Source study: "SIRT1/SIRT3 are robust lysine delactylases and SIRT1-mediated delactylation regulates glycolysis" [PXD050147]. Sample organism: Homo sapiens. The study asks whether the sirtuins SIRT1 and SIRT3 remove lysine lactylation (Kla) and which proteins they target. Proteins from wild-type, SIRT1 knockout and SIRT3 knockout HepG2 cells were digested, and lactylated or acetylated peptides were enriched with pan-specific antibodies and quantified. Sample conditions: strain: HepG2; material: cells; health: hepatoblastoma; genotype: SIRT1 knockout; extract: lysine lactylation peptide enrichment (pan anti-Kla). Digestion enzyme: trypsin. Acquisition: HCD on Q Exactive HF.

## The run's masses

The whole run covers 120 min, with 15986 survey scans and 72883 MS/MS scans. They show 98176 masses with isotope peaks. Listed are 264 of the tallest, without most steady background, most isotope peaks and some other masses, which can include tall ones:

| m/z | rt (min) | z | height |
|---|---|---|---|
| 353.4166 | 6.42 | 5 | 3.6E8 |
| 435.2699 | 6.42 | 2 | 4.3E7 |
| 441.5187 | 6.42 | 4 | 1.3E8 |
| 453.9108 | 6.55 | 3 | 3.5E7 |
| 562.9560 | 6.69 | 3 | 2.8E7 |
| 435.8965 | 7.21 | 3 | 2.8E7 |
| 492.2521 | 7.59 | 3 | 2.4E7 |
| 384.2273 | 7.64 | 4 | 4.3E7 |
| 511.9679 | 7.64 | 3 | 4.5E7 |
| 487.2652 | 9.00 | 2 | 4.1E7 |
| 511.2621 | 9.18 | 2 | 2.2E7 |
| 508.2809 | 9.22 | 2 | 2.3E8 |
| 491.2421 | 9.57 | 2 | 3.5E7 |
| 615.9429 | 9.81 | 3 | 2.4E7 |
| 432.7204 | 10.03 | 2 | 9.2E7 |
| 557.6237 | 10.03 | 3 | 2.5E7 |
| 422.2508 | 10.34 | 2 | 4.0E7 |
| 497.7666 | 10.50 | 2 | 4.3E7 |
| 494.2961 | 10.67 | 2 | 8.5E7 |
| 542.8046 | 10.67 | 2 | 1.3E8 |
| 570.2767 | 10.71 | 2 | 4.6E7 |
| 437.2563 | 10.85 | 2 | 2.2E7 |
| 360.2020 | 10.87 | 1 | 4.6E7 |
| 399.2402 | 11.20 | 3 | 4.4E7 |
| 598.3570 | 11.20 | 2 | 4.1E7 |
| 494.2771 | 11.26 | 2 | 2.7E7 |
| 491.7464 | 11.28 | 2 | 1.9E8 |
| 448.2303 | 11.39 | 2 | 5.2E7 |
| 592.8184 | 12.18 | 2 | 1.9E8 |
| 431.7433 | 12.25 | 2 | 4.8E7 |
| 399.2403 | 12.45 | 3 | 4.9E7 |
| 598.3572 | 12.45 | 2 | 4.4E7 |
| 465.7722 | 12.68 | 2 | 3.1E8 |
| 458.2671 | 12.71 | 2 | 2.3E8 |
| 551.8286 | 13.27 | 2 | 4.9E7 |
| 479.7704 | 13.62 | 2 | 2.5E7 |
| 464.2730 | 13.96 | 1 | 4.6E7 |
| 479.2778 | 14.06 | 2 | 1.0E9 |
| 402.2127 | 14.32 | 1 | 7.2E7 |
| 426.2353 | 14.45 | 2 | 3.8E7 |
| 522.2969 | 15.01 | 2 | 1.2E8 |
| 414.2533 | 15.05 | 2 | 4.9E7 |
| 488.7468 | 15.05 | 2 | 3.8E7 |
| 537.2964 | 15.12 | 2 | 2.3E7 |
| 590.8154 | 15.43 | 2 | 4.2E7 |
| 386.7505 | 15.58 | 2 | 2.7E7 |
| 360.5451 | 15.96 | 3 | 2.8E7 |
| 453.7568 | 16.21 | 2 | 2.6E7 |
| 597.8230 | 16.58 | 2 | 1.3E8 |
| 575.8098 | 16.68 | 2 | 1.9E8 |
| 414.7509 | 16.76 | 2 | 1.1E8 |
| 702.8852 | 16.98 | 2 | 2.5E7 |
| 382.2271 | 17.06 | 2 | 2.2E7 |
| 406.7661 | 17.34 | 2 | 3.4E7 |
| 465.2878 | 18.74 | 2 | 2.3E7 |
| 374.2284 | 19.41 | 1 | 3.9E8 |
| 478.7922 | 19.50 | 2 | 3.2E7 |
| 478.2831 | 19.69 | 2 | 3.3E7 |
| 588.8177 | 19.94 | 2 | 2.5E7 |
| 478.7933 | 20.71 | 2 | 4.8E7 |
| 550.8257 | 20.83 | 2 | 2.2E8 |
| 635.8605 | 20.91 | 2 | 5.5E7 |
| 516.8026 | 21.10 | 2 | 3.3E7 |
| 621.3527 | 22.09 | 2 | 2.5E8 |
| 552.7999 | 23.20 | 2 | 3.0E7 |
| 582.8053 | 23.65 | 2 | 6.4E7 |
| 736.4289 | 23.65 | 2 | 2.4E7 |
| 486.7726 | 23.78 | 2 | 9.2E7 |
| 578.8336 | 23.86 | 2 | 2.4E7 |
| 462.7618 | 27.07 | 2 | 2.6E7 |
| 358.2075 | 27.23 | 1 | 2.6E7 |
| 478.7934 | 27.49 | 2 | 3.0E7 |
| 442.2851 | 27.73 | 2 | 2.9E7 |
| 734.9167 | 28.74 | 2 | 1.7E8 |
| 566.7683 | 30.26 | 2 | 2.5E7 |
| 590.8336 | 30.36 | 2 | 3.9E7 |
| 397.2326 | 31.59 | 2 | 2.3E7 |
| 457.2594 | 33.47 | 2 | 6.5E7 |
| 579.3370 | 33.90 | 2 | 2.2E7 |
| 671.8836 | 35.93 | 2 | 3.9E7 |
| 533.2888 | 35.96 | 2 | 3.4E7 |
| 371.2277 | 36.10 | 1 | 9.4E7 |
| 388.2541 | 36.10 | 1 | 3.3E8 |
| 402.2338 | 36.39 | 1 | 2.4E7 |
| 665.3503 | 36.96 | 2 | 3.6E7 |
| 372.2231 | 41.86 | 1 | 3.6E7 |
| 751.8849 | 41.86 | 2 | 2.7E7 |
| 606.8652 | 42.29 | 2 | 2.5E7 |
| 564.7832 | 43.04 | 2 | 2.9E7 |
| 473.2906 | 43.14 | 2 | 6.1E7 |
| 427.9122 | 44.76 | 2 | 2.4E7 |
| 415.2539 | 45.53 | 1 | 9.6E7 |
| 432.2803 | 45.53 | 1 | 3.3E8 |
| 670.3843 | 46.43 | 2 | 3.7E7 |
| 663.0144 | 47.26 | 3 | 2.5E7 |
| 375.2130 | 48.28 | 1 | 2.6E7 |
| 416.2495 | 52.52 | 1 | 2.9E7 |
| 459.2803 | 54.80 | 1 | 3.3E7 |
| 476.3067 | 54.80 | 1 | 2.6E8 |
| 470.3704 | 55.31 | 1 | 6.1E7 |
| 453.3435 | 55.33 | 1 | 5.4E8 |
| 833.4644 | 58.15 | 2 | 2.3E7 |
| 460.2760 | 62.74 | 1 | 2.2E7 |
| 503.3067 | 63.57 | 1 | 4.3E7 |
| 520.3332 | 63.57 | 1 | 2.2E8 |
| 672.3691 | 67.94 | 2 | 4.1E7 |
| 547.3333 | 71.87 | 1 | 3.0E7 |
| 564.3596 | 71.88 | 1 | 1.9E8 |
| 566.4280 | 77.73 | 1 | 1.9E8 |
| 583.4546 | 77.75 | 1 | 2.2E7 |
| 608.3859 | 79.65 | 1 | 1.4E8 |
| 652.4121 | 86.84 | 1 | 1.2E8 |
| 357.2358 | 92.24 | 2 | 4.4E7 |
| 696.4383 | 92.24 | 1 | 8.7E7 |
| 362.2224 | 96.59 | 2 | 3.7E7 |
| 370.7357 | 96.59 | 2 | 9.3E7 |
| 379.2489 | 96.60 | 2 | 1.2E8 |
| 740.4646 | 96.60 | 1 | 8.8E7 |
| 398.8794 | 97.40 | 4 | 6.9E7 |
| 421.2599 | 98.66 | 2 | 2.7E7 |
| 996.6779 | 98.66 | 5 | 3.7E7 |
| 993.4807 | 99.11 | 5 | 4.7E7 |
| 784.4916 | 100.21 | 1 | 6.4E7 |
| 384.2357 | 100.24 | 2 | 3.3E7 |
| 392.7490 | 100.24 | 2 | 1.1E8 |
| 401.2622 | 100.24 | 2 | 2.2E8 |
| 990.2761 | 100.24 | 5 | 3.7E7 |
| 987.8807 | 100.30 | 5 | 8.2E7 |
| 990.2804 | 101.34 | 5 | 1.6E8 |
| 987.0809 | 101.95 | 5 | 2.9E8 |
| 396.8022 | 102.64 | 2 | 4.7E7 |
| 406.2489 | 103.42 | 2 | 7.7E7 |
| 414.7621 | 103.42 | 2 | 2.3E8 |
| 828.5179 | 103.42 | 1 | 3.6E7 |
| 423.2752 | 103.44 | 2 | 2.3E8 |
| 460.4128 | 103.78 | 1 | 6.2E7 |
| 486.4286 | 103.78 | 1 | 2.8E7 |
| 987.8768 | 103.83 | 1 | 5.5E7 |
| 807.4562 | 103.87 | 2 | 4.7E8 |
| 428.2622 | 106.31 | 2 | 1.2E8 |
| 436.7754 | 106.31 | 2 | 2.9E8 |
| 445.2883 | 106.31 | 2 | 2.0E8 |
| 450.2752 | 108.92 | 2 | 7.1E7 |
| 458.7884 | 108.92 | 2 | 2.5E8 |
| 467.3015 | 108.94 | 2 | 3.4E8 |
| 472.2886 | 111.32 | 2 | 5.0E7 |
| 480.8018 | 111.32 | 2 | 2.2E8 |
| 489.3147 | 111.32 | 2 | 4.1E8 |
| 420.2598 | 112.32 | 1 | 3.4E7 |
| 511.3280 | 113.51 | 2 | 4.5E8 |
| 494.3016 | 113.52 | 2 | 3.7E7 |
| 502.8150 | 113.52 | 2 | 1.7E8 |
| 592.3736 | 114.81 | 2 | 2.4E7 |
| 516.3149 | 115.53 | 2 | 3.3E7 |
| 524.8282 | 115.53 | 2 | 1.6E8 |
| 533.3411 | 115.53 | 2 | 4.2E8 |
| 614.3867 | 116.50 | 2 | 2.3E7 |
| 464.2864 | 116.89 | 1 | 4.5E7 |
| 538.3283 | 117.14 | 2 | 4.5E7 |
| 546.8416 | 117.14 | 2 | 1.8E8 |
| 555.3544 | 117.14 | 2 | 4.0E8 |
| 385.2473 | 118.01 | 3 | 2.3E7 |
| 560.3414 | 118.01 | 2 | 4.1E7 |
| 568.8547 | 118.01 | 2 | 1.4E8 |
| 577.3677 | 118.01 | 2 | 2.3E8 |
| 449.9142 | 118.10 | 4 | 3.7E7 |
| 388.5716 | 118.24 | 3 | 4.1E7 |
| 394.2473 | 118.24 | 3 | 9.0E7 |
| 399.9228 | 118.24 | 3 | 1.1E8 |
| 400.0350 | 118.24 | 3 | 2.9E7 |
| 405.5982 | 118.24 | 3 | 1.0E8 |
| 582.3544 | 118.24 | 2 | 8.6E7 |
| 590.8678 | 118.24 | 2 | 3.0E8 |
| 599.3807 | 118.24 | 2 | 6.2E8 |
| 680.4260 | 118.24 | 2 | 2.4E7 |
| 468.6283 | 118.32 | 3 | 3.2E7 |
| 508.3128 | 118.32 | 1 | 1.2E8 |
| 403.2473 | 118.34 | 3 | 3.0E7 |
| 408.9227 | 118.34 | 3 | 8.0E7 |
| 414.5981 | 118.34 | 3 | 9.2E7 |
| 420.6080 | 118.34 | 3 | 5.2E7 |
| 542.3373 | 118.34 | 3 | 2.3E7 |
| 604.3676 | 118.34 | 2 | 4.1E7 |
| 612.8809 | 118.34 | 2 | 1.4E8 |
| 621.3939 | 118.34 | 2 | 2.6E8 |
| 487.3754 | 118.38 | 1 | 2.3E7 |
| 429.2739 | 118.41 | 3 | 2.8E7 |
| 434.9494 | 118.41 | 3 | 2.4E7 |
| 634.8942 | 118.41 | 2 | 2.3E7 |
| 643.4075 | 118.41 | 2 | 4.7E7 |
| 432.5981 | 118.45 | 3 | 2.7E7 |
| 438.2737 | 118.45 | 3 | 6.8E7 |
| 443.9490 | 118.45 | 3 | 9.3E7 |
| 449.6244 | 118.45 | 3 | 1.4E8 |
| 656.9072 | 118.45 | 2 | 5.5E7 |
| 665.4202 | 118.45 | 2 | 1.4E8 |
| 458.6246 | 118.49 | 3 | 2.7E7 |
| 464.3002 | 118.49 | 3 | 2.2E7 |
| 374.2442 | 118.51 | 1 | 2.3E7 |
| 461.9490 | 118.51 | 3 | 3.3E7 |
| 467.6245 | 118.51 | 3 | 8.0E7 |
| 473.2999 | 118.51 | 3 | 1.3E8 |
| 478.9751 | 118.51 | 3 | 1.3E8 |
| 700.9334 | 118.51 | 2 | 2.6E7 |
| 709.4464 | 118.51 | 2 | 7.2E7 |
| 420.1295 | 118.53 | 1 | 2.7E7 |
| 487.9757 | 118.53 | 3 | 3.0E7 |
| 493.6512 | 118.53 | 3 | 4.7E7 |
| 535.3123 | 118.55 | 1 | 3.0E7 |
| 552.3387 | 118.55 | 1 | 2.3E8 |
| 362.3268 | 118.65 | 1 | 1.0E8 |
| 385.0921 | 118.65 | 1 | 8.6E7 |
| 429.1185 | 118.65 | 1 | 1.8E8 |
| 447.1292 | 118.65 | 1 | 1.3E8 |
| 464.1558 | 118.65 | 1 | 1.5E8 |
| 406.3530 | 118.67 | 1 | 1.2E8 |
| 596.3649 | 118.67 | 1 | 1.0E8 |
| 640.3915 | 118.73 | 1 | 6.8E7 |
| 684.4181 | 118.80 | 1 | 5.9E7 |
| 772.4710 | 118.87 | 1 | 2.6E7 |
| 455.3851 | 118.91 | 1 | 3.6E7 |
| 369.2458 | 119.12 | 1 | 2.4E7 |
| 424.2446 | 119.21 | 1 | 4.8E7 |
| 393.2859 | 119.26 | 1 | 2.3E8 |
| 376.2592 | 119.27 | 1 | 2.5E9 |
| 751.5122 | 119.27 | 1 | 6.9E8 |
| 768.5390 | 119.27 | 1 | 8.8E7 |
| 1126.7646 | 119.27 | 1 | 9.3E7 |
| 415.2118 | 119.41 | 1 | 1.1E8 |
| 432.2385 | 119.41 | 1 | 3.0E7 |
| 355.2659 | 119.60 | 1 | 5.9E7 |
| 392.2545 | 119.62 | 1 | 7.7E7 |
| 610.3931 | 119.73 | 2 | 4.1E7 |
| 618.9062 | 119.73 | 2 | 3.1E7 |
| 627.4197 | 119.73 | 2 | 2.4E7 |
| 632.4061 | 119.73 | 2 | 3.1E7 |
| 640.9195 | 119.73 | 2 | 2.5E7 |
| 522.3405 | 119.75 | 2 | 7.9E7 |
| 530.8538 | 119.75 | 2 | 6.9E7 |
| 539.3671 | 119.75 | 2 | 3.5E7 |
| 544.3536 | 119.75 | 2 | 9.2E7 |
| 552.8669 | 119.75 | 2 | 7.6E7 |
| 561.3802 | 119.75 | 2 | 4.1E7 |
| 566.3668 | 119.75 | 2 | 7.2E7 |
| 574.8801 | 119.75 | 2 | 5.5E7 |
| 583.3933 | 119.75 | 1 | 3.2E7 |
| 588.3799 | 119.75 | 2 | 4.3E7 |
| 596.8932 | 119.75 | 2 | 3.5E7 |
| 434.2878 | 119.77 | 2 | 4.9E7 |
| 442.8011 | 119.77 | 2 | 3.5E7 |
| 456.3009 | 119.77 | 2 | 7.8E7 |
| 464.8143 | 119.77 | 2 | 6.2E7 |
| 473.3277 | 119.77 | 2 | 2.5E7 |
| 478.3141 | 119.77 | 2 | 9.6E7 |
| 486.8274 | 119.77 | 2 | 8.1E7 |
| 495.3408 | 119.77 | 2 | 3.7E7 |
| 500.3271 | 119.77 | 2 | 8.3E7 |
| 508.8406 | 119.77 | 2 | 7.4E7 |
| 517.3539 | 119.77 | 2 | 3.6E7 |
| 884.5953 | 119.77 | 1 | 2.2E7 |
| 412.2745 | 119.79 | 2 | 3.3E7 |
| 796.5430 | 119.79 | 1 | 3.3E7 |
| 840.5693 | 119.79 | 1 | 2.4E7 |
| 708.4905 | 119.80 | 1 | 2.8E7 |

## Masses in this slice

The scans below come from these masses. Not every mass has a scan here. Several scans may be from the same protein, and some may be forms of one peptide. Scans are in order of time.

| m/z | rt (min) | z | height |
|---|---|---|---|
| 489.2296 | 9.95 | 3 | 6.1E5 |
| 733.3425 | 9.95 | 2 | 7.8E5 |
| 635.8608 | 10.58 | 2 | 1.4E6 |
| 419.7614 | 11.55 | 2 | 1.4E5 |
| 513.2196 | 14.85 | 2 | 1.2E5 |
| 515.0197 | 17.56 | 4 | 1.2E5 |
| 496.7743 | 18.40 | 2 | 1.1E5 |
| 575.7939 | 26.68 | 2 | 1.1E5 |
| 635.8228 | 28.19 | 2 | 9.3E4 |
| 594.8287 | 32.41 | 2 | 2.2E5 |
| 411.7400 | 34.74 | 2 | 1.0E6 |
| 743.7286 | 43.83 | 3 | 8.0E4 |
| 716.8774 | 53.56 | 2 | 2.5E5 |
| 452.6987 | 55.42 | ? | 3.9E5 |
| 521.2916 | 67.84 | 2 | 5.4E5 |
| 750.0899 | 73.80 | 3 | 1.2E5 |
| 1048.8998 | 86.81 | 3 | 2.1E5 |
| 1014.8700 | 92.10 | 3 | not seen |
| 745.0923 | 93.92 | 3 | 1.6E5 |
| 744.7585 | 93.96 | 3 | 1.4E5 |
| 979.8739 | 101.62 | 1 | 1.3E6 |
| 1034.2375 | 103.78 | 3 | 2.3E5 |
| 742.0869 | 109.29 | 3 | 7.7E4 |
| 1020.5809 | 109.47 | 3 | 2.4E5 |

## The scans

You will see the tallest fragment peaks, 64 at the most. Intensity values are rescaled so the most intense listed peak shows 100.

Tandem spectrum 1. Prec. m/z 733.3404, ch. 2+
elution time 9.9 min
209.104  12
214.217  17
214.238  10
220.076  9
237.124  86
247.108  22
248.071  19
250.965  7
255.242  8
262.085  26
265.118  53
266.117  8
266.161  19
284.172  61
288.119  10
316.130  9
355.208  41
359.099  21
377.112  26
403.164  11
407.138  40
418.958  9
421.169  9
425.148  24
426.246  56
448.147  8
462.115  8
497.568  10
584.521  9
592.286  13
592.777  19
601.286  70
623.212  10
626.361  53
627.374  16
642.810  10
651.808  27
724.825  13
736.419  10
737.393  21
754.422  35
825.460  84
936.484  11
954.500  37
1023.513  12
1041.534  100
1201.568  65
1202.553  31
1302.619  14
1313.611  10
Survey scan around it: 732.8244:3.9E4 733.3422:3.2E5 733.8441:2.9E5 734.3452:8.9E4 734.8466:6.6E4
Rank 1: YTC[Carbamidomethyl]SEAQK[Lactyl]AAHK - 90%
Peak annotations: 209.104: internal-AH, 220.076: internal-C[Carbamidomethyl]S-CO, 237.124: a2, 247.108: b2-H2O, 248.071: internal-C[Carbamidomethyl]S, 262.085: internal-TC[Carbamidomethyl], 265.118: b2, 266.161: y2-H2O, 284.172: y2, 288.119: internal-SEA, 355.208: y3, 359.099: internal-C[Carbamidomethyl]SE-H2O, 377.112: internal-C[Carbamidomethyl]SE, 407.138: b3-H2O, 425.148: b3, 426.246: y4, 448.147: internal-C[Carbamidomethyl]SEA, 592.286: y10-H2O^2, 592.777: y10-NH3^2, 601.286: y10^2, 623.212: b5-H2O, 626.361: y5, 642.810: y11-H2O^2, 651.808: y11^2, 724.825: precursor-NH3^2, 737.393: y6-NH3, 754.422: y6, 825.460: y7, 936.484: y8-H2O, 954.500: y8, 1023.513: y9-H2O, 1041.534: y9, 1201.568: y10, 1302.619: y11

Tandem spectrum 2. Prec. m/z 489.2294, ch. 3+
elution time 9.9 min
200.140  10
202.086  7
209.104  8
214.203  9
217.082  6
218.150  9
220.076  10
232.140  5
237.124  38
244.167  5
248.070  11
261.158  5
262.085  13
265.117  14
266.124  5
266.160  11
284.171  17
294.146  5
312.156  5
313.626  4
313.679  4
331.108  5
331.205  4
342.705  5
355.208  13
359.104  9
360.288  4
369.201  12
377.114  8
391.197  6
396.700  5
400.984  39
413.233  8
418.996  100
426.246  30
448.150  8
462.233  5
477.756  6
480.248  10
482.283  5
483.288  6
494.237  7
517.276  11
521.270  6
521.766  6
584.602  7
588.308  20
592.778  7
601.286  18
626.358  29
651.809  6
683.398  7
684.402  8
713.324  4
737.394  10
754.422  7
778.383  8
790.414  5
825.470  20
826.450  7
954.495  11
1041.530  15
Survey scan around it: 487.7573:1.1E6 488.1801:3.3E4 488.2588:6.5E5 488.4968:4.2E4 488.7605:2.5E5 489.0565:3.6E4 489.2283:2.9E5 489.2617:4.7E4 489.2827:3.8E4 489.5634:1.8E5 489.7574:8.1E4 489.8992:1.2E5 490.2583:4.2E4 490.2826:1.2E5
Same neutral mass as scan 1, at another charge and at about the same time. Recurring here: that scan's y4, y5, y6, y7, y8, y9, y10^2 and y11^2.
Rank 1: YTC[Carbamidomethyl]SEAQK[Lactyl]AAHK - 90%
Peak annotations: 237.124: a2, 265.117: b2, 266.160: y2-H2O, 284.171: y2, 313.679: y5^2, 355.208: y3, 359.104: internal-C[Carbamidomethyl]SE-H2O, 369.201: y6-NH3^2, 377.114: internal-C[Carbamidomethyl]SE, 413.233: y7^2, 426.246: y4, 448.150: internal-C[Carbamidomethyl]SEA, 477.756: y8^2, 521.270: y9^2, 592.778: y10-NH3^2, 601.286: y10^2, 626.358: y5, 651.809: y11^2, 737.394: y6-NH3, 754.422: y6, 825.470: y7, 954.495: y8, 1041.530: y9

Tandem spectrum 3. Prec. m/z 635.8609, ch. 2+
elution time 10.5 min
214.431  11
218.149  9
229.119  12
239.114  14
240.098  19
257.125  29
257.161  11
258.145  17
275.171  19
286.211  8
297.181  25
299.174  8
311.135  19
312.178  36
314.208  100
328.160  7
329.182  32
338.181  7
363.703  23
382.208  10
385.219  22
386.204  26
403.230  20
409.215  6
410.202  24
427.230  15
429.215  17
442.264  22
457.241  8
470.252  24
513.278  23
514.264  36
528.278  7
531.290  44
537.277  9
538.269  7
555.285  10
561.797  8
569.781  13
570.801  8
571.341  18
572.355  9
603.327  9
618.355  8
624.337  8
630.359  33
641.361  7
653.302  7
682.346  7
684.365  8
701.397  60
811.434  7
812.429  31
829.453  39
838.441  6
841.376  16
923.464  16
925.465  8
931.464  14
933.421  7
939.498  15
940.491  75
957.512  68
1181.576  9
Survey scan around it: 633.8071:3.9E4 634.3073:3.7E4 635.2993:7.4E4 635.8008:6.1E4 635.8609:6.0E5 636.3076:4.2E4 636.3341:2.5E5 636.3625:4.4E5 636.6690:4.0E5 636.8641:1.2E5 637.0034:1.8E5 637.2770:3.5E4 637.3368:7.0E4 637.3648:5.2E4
Rank 1: LK[Lactyl]QQAVQQQK - 75%; or something unlisted - 25%
Peak annotations: 257.125: internal-QQ, 257.161: y2-H2O, 258.145: y2-NH3, 275.171: y2, 286.211: a2, 297.181: b2-NH3, 299.174: internal-QAV, 312.178: b5-H2O^2, 314.208: b2, 328.160: internal-QQA, 329.182: internal-K[Lactyl]Q, 385.219: y3-H2O, 386.204: y3-NH3, 403.230: y3, 427.230: internal-QQAV, 442.264: b3, 457.241: internal-K[Lactyl]QQ, 513.278: y4-H2O, 514.264: y4-NH3, 528.278: internal-K[Lactyl]QQA, 531.290: y4, 570.801: y9-NH3^2, 624.337: b5-NH3, 630.359: y5, 641.361: b5, 684.365: y6-NH3, 701.397: y6, 812.429: y7-NH3, 829.453: y7, 940.491: y8-NH3, 957.512: y8

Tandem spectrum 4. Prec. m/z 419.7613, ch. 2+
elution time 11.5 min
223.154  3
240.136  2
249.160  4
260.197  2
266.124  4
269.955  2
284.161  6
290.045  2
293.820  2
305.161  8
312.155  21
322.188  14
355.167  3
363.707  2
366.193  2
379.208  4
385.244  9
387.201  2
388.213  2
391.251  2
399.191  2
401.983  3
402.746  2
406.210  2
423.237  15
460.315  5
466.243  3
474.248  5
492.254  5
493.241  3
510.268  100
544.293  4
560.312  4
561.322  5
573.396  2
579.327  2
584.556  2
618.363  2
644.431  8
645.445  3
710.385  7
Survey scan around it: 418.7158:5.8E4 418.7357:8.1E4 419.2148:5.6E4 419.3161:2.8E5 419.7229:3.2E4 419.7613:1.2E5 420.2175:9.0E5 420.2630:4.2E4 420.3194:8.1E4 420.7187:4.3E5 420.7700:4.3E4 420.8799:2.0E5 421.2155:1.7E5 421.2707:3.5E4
Rank 1: GHAIK[Lactyl]IK - 40%; or something unlisted - 60%
Peak annotations: 260.197: y2, 266.124: b3, 379.208: b4, 391.251: y6^2, 460.315: y3, 573.396: y4, 579.327: b5, 644.431: y5

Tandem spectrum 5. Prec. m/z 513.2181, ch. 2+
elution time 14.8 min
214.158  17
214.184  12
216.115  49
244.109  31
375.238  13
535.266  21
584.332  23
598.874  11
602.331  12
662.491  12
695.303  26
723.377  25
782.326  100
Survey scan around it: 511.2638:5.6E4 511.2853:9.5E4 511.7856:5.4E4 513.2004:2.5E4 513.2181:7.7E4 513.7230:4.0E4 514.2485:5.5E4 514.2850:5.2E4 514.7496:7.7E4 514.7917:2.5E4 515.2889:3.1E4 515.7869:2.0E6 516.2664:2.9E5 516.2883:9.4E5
Rank 1: GWSC[Carbamidomethyl]C[Carbamidomethyl]K[Lactyl]R - 75%; or something unlisted - 25%
Peak annotations: 216.115: a2, 244.109: b2, 375.238: y2, 535.266: y3, 695.303: y4, 782.326: y5

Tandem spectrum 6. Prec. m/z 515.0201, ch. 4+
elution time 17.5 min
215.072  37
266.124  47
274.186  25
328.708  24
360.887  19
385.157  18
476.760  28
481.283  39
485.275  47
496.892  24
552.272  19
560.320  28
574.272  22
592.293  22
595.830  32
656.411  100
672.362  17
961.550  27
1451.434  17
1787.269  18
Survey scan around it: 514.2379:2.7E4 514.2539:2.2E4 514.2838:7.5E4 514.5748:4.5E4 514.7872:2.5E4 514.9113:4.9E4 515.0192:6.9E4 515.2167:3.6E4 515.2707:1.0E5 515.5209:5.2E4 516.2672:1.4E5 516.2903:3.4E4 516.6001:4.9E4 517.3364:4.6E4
Rank 1: HQPASASSTAASPAHPAK[Lactyl]LR - 35%; or something unlisted - 65%
Peak annotations: 266.124: b2, 328.708: y5^2, 481.283: y8^2, 560.320: y10^2, 574.272: b6-H2O, 592.293: b6, 595.830: y11^2, 656.411: y5, 961.550: y8

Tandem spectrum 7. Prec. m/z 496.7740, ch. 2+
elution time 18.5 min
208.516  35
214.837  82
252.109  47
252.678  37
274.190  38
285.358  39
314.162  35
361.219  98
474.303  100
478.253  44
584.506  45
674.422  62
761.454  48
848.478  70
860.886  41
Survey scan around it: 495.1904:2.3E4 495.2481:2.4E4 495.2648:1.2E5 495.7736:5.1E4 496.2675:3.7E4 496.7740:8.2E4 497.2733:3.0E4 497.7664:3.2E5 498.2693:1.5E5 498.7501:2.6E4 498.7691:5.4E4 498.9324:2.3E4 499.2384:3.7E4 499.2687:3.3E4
Rank 1: GSSSK[Lactyl]ISVR - 90%
Peak annotations: 274.190: y2, 361.219: y3, 474.303: y4, 674.422: y5, 761.454: y6, 848.478: y7

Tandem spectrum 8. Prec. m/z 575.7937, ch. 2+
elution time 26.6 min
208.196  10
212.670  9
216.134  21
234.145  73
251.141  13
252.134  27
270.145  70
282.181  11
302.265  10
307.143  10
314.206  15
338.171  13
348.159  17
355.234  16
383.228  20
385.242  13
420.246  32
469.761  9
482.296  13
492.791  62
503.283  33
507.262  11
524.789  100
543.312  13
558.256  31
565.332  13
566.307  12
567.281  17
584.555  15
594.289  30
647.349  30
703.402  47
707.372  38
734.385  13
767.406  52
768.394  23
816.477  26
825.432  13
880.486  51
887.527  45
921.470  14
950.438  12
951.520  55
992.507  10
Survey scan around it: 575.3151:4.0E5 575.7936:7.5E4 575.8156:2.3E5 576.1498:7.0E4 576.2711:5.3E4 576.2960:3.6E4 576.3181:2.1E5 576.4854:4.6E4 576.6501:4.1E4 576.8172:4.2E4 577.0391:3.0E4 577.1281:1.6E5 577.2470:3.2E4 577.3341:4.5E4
Rank 1: ASADVLSK[Lactyl]C[Carbamidomethyl]K - 40%; or something unlisted - 60%
Peak annotations: 307.143: y2, 507.262: y3, 567.281: precursor-NH3^2, 594.289: y4, 707.372: y5, 921.470: y7, 992.507: y8

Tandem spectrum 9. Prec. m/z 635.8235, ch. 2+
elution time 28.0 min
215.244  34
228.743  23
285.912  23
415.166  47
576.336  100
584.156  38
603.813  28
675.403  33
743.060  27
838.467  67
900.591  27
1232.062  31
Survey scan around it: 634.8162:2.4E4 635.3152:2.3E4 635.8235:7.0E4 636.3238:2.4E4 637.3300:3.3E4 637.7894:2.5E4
Rank 1: EGVM[Oxidation]YVGAK[Lactyl]TK - 35%; or something unlisted - 65%
Peak annotations: 415.166: b4-H2O, 576.336: y5, 675.403: y6, 838.467: y7

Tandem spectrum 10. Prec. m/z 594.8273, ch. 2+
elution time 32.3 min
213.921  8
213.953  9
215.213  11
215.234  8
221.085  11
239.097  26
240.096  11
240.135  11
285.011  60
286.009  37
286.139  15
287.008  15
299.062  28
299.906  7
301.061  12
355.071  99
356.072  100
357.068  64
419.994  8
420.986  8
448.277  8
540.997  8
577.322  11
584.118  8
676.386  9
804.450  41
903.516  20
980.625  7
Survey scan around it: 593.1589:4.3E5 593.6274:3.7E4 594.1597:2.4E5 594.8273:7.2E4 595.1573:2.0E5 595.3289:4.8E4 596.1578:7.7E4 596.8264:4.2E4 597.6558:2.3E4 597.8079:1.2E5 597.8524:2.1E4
Rank 1: EGVVGAVEK[Lactyl]TK - 90%
Peak annotations: 286.139: b3, 448.277: y3, 577.322: y4, 676.386: y5, 804.450: y7, 903.516: y8

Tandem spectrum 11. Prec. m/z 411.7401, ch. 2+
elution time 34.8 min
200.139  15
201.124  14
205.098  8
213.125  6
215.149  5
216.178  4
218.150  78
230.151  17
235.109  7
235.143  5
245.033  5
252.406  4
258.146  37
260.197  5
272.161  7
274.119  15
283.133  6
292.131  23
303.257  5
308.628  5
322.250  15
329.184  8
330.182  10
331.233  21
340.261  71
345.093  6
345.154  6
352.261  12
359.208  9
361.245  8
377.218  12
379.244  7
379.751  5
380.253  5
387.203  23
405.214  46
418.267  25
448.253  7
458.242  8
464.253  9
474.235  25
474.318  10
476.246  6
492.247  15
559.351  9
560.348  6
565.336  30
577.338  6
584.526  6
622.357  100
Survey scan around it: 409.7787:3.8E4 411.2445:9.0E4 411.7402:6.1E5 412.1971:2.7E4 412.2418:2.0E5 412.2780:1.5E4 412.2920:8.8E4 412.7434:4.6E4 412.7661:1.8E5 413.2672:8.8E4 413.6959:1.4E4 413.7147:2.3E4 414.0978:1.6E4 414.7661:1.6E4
Rank 1: K[Lactyl]GFSIAK - 90%
Peak annotations: 200.139: y2-H2O, 201.124: y2-NH3, 205.098: internal-GF, 218.150: y2, 230.151: a2, 235.109: internal-FS, 258.146: b2, 272.161: internal-SIA, 274.119: internal-GFS-H2O, 292.131: internal-GFS, 331.233: y3, 377.218: a3, 387.203: b3-H2O, 405.214: b3, 418.267: y4, 464.253: a4, 474.235: b4-H2O, 492.247: b4, 565.336: y5, 622.357: y6

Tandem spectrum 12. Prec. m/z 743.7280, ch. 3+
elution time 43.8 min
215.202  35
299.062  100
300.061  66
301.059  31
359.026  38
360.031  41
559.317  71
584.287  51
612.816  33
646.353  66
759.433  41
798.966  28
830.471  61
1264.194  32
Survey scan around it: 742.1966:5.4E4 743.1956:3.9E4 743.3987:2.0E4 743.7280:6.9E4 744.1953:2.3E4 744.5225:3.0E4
Rank 1: SSPVNRPSSATNK[Lactyl]ALSPVTSR isolated at M+1 - 40%; or something unlisted - 60%
Peak annotations: 559.317: y5, 646.353: y6, 759.433: y7, 830.471: y8

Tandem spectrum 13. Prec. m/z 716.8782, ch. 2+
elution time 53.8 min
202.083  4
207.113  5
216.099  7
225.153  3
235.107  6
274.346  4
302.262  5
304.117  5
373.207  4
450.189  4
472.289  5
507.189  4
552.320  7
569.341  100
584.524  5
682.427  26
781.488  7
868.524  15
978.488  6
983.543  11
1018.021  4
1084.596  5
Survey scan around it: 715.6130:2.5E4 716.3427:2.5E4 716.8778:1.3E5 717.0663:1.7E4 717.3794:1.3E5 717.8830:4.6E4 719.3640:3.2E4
Rank 1: FSNTDSVLPPK[Lactyl]R - 90%
Peak annotations: 202.083: internal-SN, 207.113: a2, 216.099: internal-NT, 235.107: b2, 472.289: y3, 552.320: y4-NH3, 569.341: y4, 682.427: y5, 781.488: y6, 868.524: y7, 983.543: y8, 1084.596: y9

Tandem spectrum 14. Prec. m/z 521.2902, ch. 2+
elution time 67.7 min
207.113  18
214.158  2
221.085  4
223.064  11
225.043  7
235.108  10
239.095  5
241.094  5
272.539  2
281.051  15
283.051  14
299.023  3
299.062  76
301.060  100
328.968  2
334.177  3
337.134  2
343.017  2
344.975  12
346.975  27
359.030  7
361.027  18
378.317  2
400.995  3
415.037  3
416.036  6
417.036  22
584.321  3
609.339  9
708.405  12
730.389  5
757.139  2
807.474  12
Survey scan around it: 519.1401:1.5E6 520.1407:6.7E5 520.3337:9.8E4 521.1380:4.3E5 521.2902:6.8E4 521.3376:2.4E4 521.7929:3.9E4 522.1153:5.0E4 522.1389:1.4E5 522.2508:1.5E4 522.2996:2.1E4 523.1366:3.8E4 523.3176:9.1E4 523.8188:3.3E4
Rank 1: SFVVSK[Lactyl]FR - 35%; or something unlisted - 65%
Peak annotations: 207.113: a2, 235.108: b2, 334.177: b3, 609.339: y4, 708.405: y5, 807.474: y6

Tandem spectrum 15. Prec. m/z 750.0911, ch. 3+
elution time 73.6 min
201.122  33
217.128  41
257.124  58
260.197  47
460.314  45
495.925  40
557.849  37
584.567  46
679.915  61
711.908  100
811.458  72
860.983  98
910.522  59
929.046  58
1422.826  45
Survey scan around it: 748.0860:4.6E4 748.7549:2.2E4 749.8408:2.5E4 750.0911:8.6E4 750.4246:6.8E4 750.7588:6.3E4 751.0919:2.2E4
Rank 1: AAGQTVVAQPVHM[Oxidation]QQLLK[Lactyl]LK - 40%; or something unlisted - 60%
Peak annotations: 201.122: internal-TV, 257.124: internal-QQ, 260.197: y2, 460.314: y3, 679.915: y11-CH4SO^2, 711.908: y11^2, 811.458: y13^2, 860.983: y14^2, 910.522: y15^2, 1422.826: y11

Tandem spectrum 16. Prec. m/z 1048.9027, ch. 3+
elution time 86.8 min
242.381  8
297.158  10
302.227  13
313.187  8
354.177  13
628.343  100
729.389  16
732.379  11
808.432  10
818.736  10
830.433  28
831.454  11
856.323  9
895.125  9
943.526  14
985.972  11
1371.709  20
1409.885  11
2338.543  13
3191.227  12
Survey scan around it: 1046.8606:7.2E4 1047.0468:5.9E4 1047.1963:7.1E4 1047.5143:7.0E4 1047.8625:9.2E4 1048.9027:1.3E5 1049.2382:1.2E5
Rank 1: AIQPQAAQGPAAVQQK[Lactyl]ITAQQITTPGAQQK isolated at M+1 - 40%; or something unlisted - 60%
Peak annotations: 297.158: internal-PQA, 313.187: b3, 354.177: internal-QPQ, 628.343: y6, 729.389: y7, 808.432: b8, 830.433: y8, 943.526: y9, 1371.709: y13

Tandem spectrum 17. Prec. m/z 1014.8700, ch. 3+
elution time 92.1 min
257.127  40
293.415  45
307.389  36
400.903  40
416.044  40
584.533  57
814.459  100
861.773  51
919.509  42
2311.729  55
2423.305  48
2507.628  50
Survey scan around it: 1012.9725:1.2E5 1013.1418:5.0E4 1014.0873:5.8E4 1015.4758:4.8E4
Rank 1: ANAAAM[Oxidation]C[Carbamidomethyl]AK[Lactyl]AGVPLPPNLKPAPPPTIEEK isolated at M+1 - 40%; or something unlisted - 60%
Peak annotations: 257.127: b3, 814.459: y15^2, 919.509: y17^2, 2423.305: b24

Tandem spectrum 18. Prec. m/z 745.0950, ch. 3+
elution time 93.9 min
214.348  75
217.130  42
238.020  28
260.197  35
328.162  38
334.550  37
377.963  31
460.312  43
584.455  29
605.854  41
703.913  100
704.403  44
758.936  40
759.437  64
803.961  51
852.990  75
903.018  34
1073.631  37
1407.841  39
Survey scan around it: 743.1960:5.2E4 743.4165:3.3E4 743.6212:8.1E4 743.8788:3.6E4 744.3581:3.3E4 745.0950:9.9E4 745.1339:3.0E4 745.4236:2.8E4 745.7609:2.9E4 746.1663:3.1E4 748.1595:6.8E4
Rank 1: AAGQTVVAQPVHMQQLLK[Lactyl]LK isolated at M+1 - 35%; or something unlisted - 65%
Peak annotations: 260.197: y2, 328.162: b4, 460.312: y3, 605.854: y9^2, 703.913: y11^2, 759.437: y12-NH3^2, 852.990: y14^2, 1073.631: y8

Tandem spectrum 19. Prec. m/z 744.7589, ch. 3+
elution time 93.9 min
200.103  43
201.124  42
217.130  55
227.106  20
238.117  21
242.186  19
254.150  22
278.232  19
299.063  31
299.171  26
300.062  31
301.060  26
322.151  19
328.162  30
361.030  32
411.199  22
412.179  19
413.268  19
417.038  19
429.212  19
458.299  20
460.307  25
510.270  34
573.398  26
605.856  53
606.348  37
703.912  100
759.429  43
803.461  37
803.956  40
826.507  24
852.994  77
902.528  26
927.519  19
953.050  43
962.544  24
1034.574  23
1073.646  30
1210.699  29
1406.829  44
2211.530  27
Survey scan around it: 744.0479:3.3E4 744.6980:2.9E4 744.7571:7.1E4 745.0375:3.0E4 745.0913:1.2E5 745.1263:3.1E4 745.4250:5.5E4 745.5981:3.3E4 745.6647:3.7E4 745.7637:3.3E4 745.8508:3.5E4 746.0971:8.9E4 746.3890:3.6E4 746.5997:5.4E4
Rank 1: AAGQTVVAQPVHMQQLLK[Lactyl]LK - 55%; or AAGQTVVAQPVHMQQLLKLK[Lactyl] - 20%; or something unlisted - 25%
These differ only in where the modification sits.
Peak annotations (top candidate): 200.103: b3, 201.124: internal-TV, 242.186: y2-H2O, 299.171: internal-VAQ, 328.162: b4, 411.199: b5-H2O, 412.179: b5-NH3, 429.212: b5, 460.307: y3, 510.270: b6-H2O, 573.398: y4, 605.856: y9^2, 703.912: y11^2, 759.429: y12-NH3^2, 803.461: y13^2, 803.956: y13^2 iso1, 852.994: y14^2, 902.528: y15^2, 953.050: y16^2, 1034.574: b19-H2O^2, 1073.646: y8, 1210.699: y9, 1406.829: y11

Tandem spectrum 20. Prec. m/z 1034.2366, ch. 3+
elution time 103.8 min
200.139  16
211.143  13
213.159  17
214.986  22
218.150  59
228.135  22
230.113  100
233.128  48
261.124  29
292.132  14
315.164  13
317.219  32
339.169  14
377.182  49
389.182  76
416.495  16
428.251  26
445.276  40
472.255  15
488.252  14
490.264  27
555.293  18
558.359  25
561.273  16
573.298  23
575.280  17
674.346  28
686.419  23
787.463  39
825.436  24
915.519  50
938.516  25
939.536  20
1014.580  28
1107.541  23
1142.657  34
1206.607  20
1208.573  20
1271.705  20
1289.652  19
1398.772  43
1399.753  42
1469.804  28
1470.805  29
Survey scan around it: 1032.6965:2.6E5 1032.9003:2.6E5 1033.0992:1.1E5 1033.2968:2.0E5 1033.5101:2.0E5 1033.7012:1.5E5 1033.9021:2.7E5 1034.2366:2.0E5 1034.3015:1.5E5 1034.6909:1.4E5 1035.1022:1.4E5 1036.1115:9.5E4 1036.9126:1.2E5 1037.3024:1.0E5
Rank 1: TQFLTTPISQAQK[Lactyl]LAGAQQVQTQIQVAK isolated at M+2 - 85%; or something unlisted - 15%
Peak annotations: 200.139: y2-H2O, 211.143: internal-PI, 218.150: y2, 228.135: internal-QV, 230.113: b2, 317.219: y3, 377.182: b3, 428.251: y4-NH3, 445.276: y4, 472.255: b4-H2O, 490.264: b4, 558.359: y5, 573.298: b5-H2O, 674.346: b6-H2O, 686.419: y6, 787.463: y7, 915.519: y8, 1014.580: y9, 1142.657: y10, 1398.772: y13, 1469.804: y14, 1470.805: y14 iso1

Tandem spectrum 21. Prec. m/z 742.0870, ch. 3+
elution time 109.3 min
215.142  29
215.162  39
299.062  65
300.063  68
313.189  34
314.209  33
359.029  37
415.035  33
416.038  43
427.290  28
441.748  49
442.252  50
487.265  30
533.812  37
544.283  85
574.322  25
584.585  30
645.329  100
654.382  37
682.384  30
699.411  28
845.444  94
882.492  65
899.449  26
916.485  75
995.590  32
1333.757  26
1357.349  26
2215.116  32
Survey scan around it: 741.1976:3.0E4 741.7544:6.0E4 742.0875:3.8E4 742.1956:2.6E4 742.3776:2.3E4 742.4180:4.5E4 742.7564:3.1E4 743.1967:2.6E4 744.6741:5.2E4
Rank 1: LPSGEVVK[Lactyl]IAQLASITGPQSR isolated at M+1 - 40%; or something unlisted - 60%
Peak annotations: 313.189: internal-IAQ, 314.209: internal-K[Lactyl]I, 441.748: b8^2, 442.252: b8^2 iso1, 487.265: y4, 533.812: b10^2, 544.283: y5, 645.329: y6, 654.382: b12^2, 682.384: b7, 845.444: y8, 882.492: b8, 899.449: y9-NH3, 916.485: y9, 995.590: b9

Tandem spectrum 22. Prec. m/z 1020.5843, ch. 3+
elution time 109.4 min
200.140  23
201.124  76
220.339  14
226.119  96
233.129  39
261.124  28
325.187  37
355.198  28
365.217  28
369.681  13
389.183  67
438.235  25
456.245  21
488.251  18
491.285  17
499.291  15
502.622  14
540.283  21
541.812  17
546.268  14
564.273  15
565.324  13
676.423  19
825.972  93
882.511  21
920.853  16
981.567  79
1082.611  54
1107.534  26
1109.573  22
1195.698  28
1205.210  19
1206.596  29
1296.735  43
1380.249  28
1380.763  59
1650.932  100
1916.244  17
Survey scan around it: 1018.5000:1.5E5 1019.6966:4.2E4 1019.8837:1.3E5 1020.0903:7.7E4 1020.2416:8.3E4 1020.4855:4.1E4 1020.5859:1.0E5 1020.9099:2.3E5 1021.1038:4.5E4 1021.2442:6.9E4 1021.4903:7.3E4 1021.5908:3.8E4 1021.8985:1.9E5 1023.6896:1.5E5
Rank 1: SLVPQVSQATGVQLPGK[Lactyl]TITPAHFQLLR isolated at M+1 - 35%; or something unlisted - 65%
Peak annotations: 201.124: b2, 226.119: internal-PQ, 325.187: internal-VPQ, 355.198: internal-PGK[Lactyl], 456.245: internal-PGK[Lactyl]T, 491.285: y8^2, 541.812: y9^2, 676.423: y5, 825.972: y14^2, 882.511: y15^2, 981.567: y8, 1082.611: y9, 1195.698: y10, 1296.735: y11, 1380.249: y25^2, 1650.932: y14

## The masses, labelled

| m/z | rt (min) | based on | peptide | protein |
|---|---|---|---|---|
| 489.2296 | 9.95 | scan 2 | YTC[Carbamidomethyl]SEAQK[Lactyl]AAHK | TDP1 |
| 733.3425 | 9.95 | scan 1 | YTC[Carbamidomethyl]SEAQK[Lactyl]AAHK | TDP1 |
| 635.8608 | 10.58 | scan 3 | LK[Lactyl]QQAVQQQK (uncertain) | EP400, if the peptide is right |
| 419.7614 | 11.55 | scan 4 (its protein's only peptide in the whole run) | GHAIK[Lactyl]IK (only a guess) | PTPN12, if the peptide is right (rests on one peptide) |
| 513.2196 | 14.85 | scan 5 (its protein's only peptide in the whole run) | GWSC[Carbamidomethyl]C[Carbamidomethyl]K[Lactyl]R (uncertain) | CHORDC1, if the peptide is right (rests on one peptide) |
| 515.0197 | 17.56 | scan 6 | HQPASASSTAASPAHPAK[Lactyl]LR (only a guess) | EP400, if the peptide is right |
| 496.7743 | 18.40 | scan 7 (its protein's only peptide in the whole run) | GSSSK[Lactyl]ISVR | MYO5B (rests on one peptide) |
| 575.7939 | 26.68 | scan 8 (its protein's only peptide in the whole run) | ASADVLSK[Lactyl]C[Carbamidomethyl]K (only a guess) | ZBTB5, if the peptide is right (rests on one peptide) |
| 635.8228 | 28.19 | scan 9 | EGVM[Oxidation]YVGAK[Lactyl]TK (only a guess) | SNCG, if the peptide is right |
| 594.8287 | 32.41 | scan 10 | EGVVGAVEK[Lactyl]TK | SNCG |
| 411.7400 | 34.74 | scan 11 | K[Lactyl]GFSIAK | SNCG |
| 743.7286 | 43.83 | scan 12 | SSPVNRPSSATNK[Lactyl]ALSPVTSR isolated at M+1 (only a guess) | EP400, if the peptide is right |
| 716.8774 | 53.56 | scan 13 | FSNTDSVLPPK[Lactyl]R | TDP1 |
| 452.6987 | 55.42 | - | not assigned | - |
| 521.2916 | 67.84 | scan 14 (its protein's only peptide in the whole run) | SFVVSK[Lactyl]FR (only a guess) | SON, if the peptide is right (rests on one peptide) |
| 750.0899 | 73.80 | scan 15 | AAGQTVVAQPVHM[Oxidation]QQLLK[Lactyl]LK (only a guess) | EP400, if the peptide is right |
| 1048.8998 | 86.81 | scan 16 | AIQPQAAQGPAAVQQK[Lactyl]ITAQQITTPGAQQK isolated at M+1 (only a guess) | EP400, if the peptide is right |
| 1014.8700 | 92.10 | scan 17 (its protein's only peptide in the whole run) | ANAAAM[Oxidation]C[Carbamidomethyl]AK[Lactyl]AGVPLPPNLKPAPPPTIEEK isolated at M+1 (only a guess) | SON, if the peptide is right (rests on one peptide) |
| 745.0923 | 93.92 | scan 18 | AAGQTVVAQPVHMQQLLK[Lactyl]LK isolated at M+1 (only a guess) | EP400, if the peptide is right |
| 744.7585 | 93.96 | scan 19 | AAGQTVVAQPVHMQQLLK[Lactyl]LK (uncertain) | EP400, if the peptide is right |
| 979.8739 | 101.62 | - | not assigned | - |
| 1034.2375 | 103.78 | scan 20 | TQFLTTPISQAQK[Lactyl]LAGAQQVQTQIQVAK isolated at M+2 | EP400 |
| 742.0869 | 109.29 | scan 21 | LPSGEVVK[Lactyl]IAQLASITGPQSR isolated at M+1 (only a guess) | EP400, if the peptide is right |
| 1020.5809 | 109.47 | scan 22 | SLVPQVSQATGVQLPGK[Lactyl]TITPAHFQLLR isolated at M+1 (only a guess) | EP400, if the peptide is right |

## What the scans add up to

- Scans 1, 2 and 13: 2 peptides of Tyrosyl-DNA phosphodiesterase 1 (TDP1, Q9NUW8). These scans cover residues 46-57 and 65-76 of its 608 residues.
- Scans 10 and 11: 2 peptides of Gamma-synuclein (SNCG, O76070). These scans cover residues 6-23 of its 127 residues. Scan 9 may belong here too.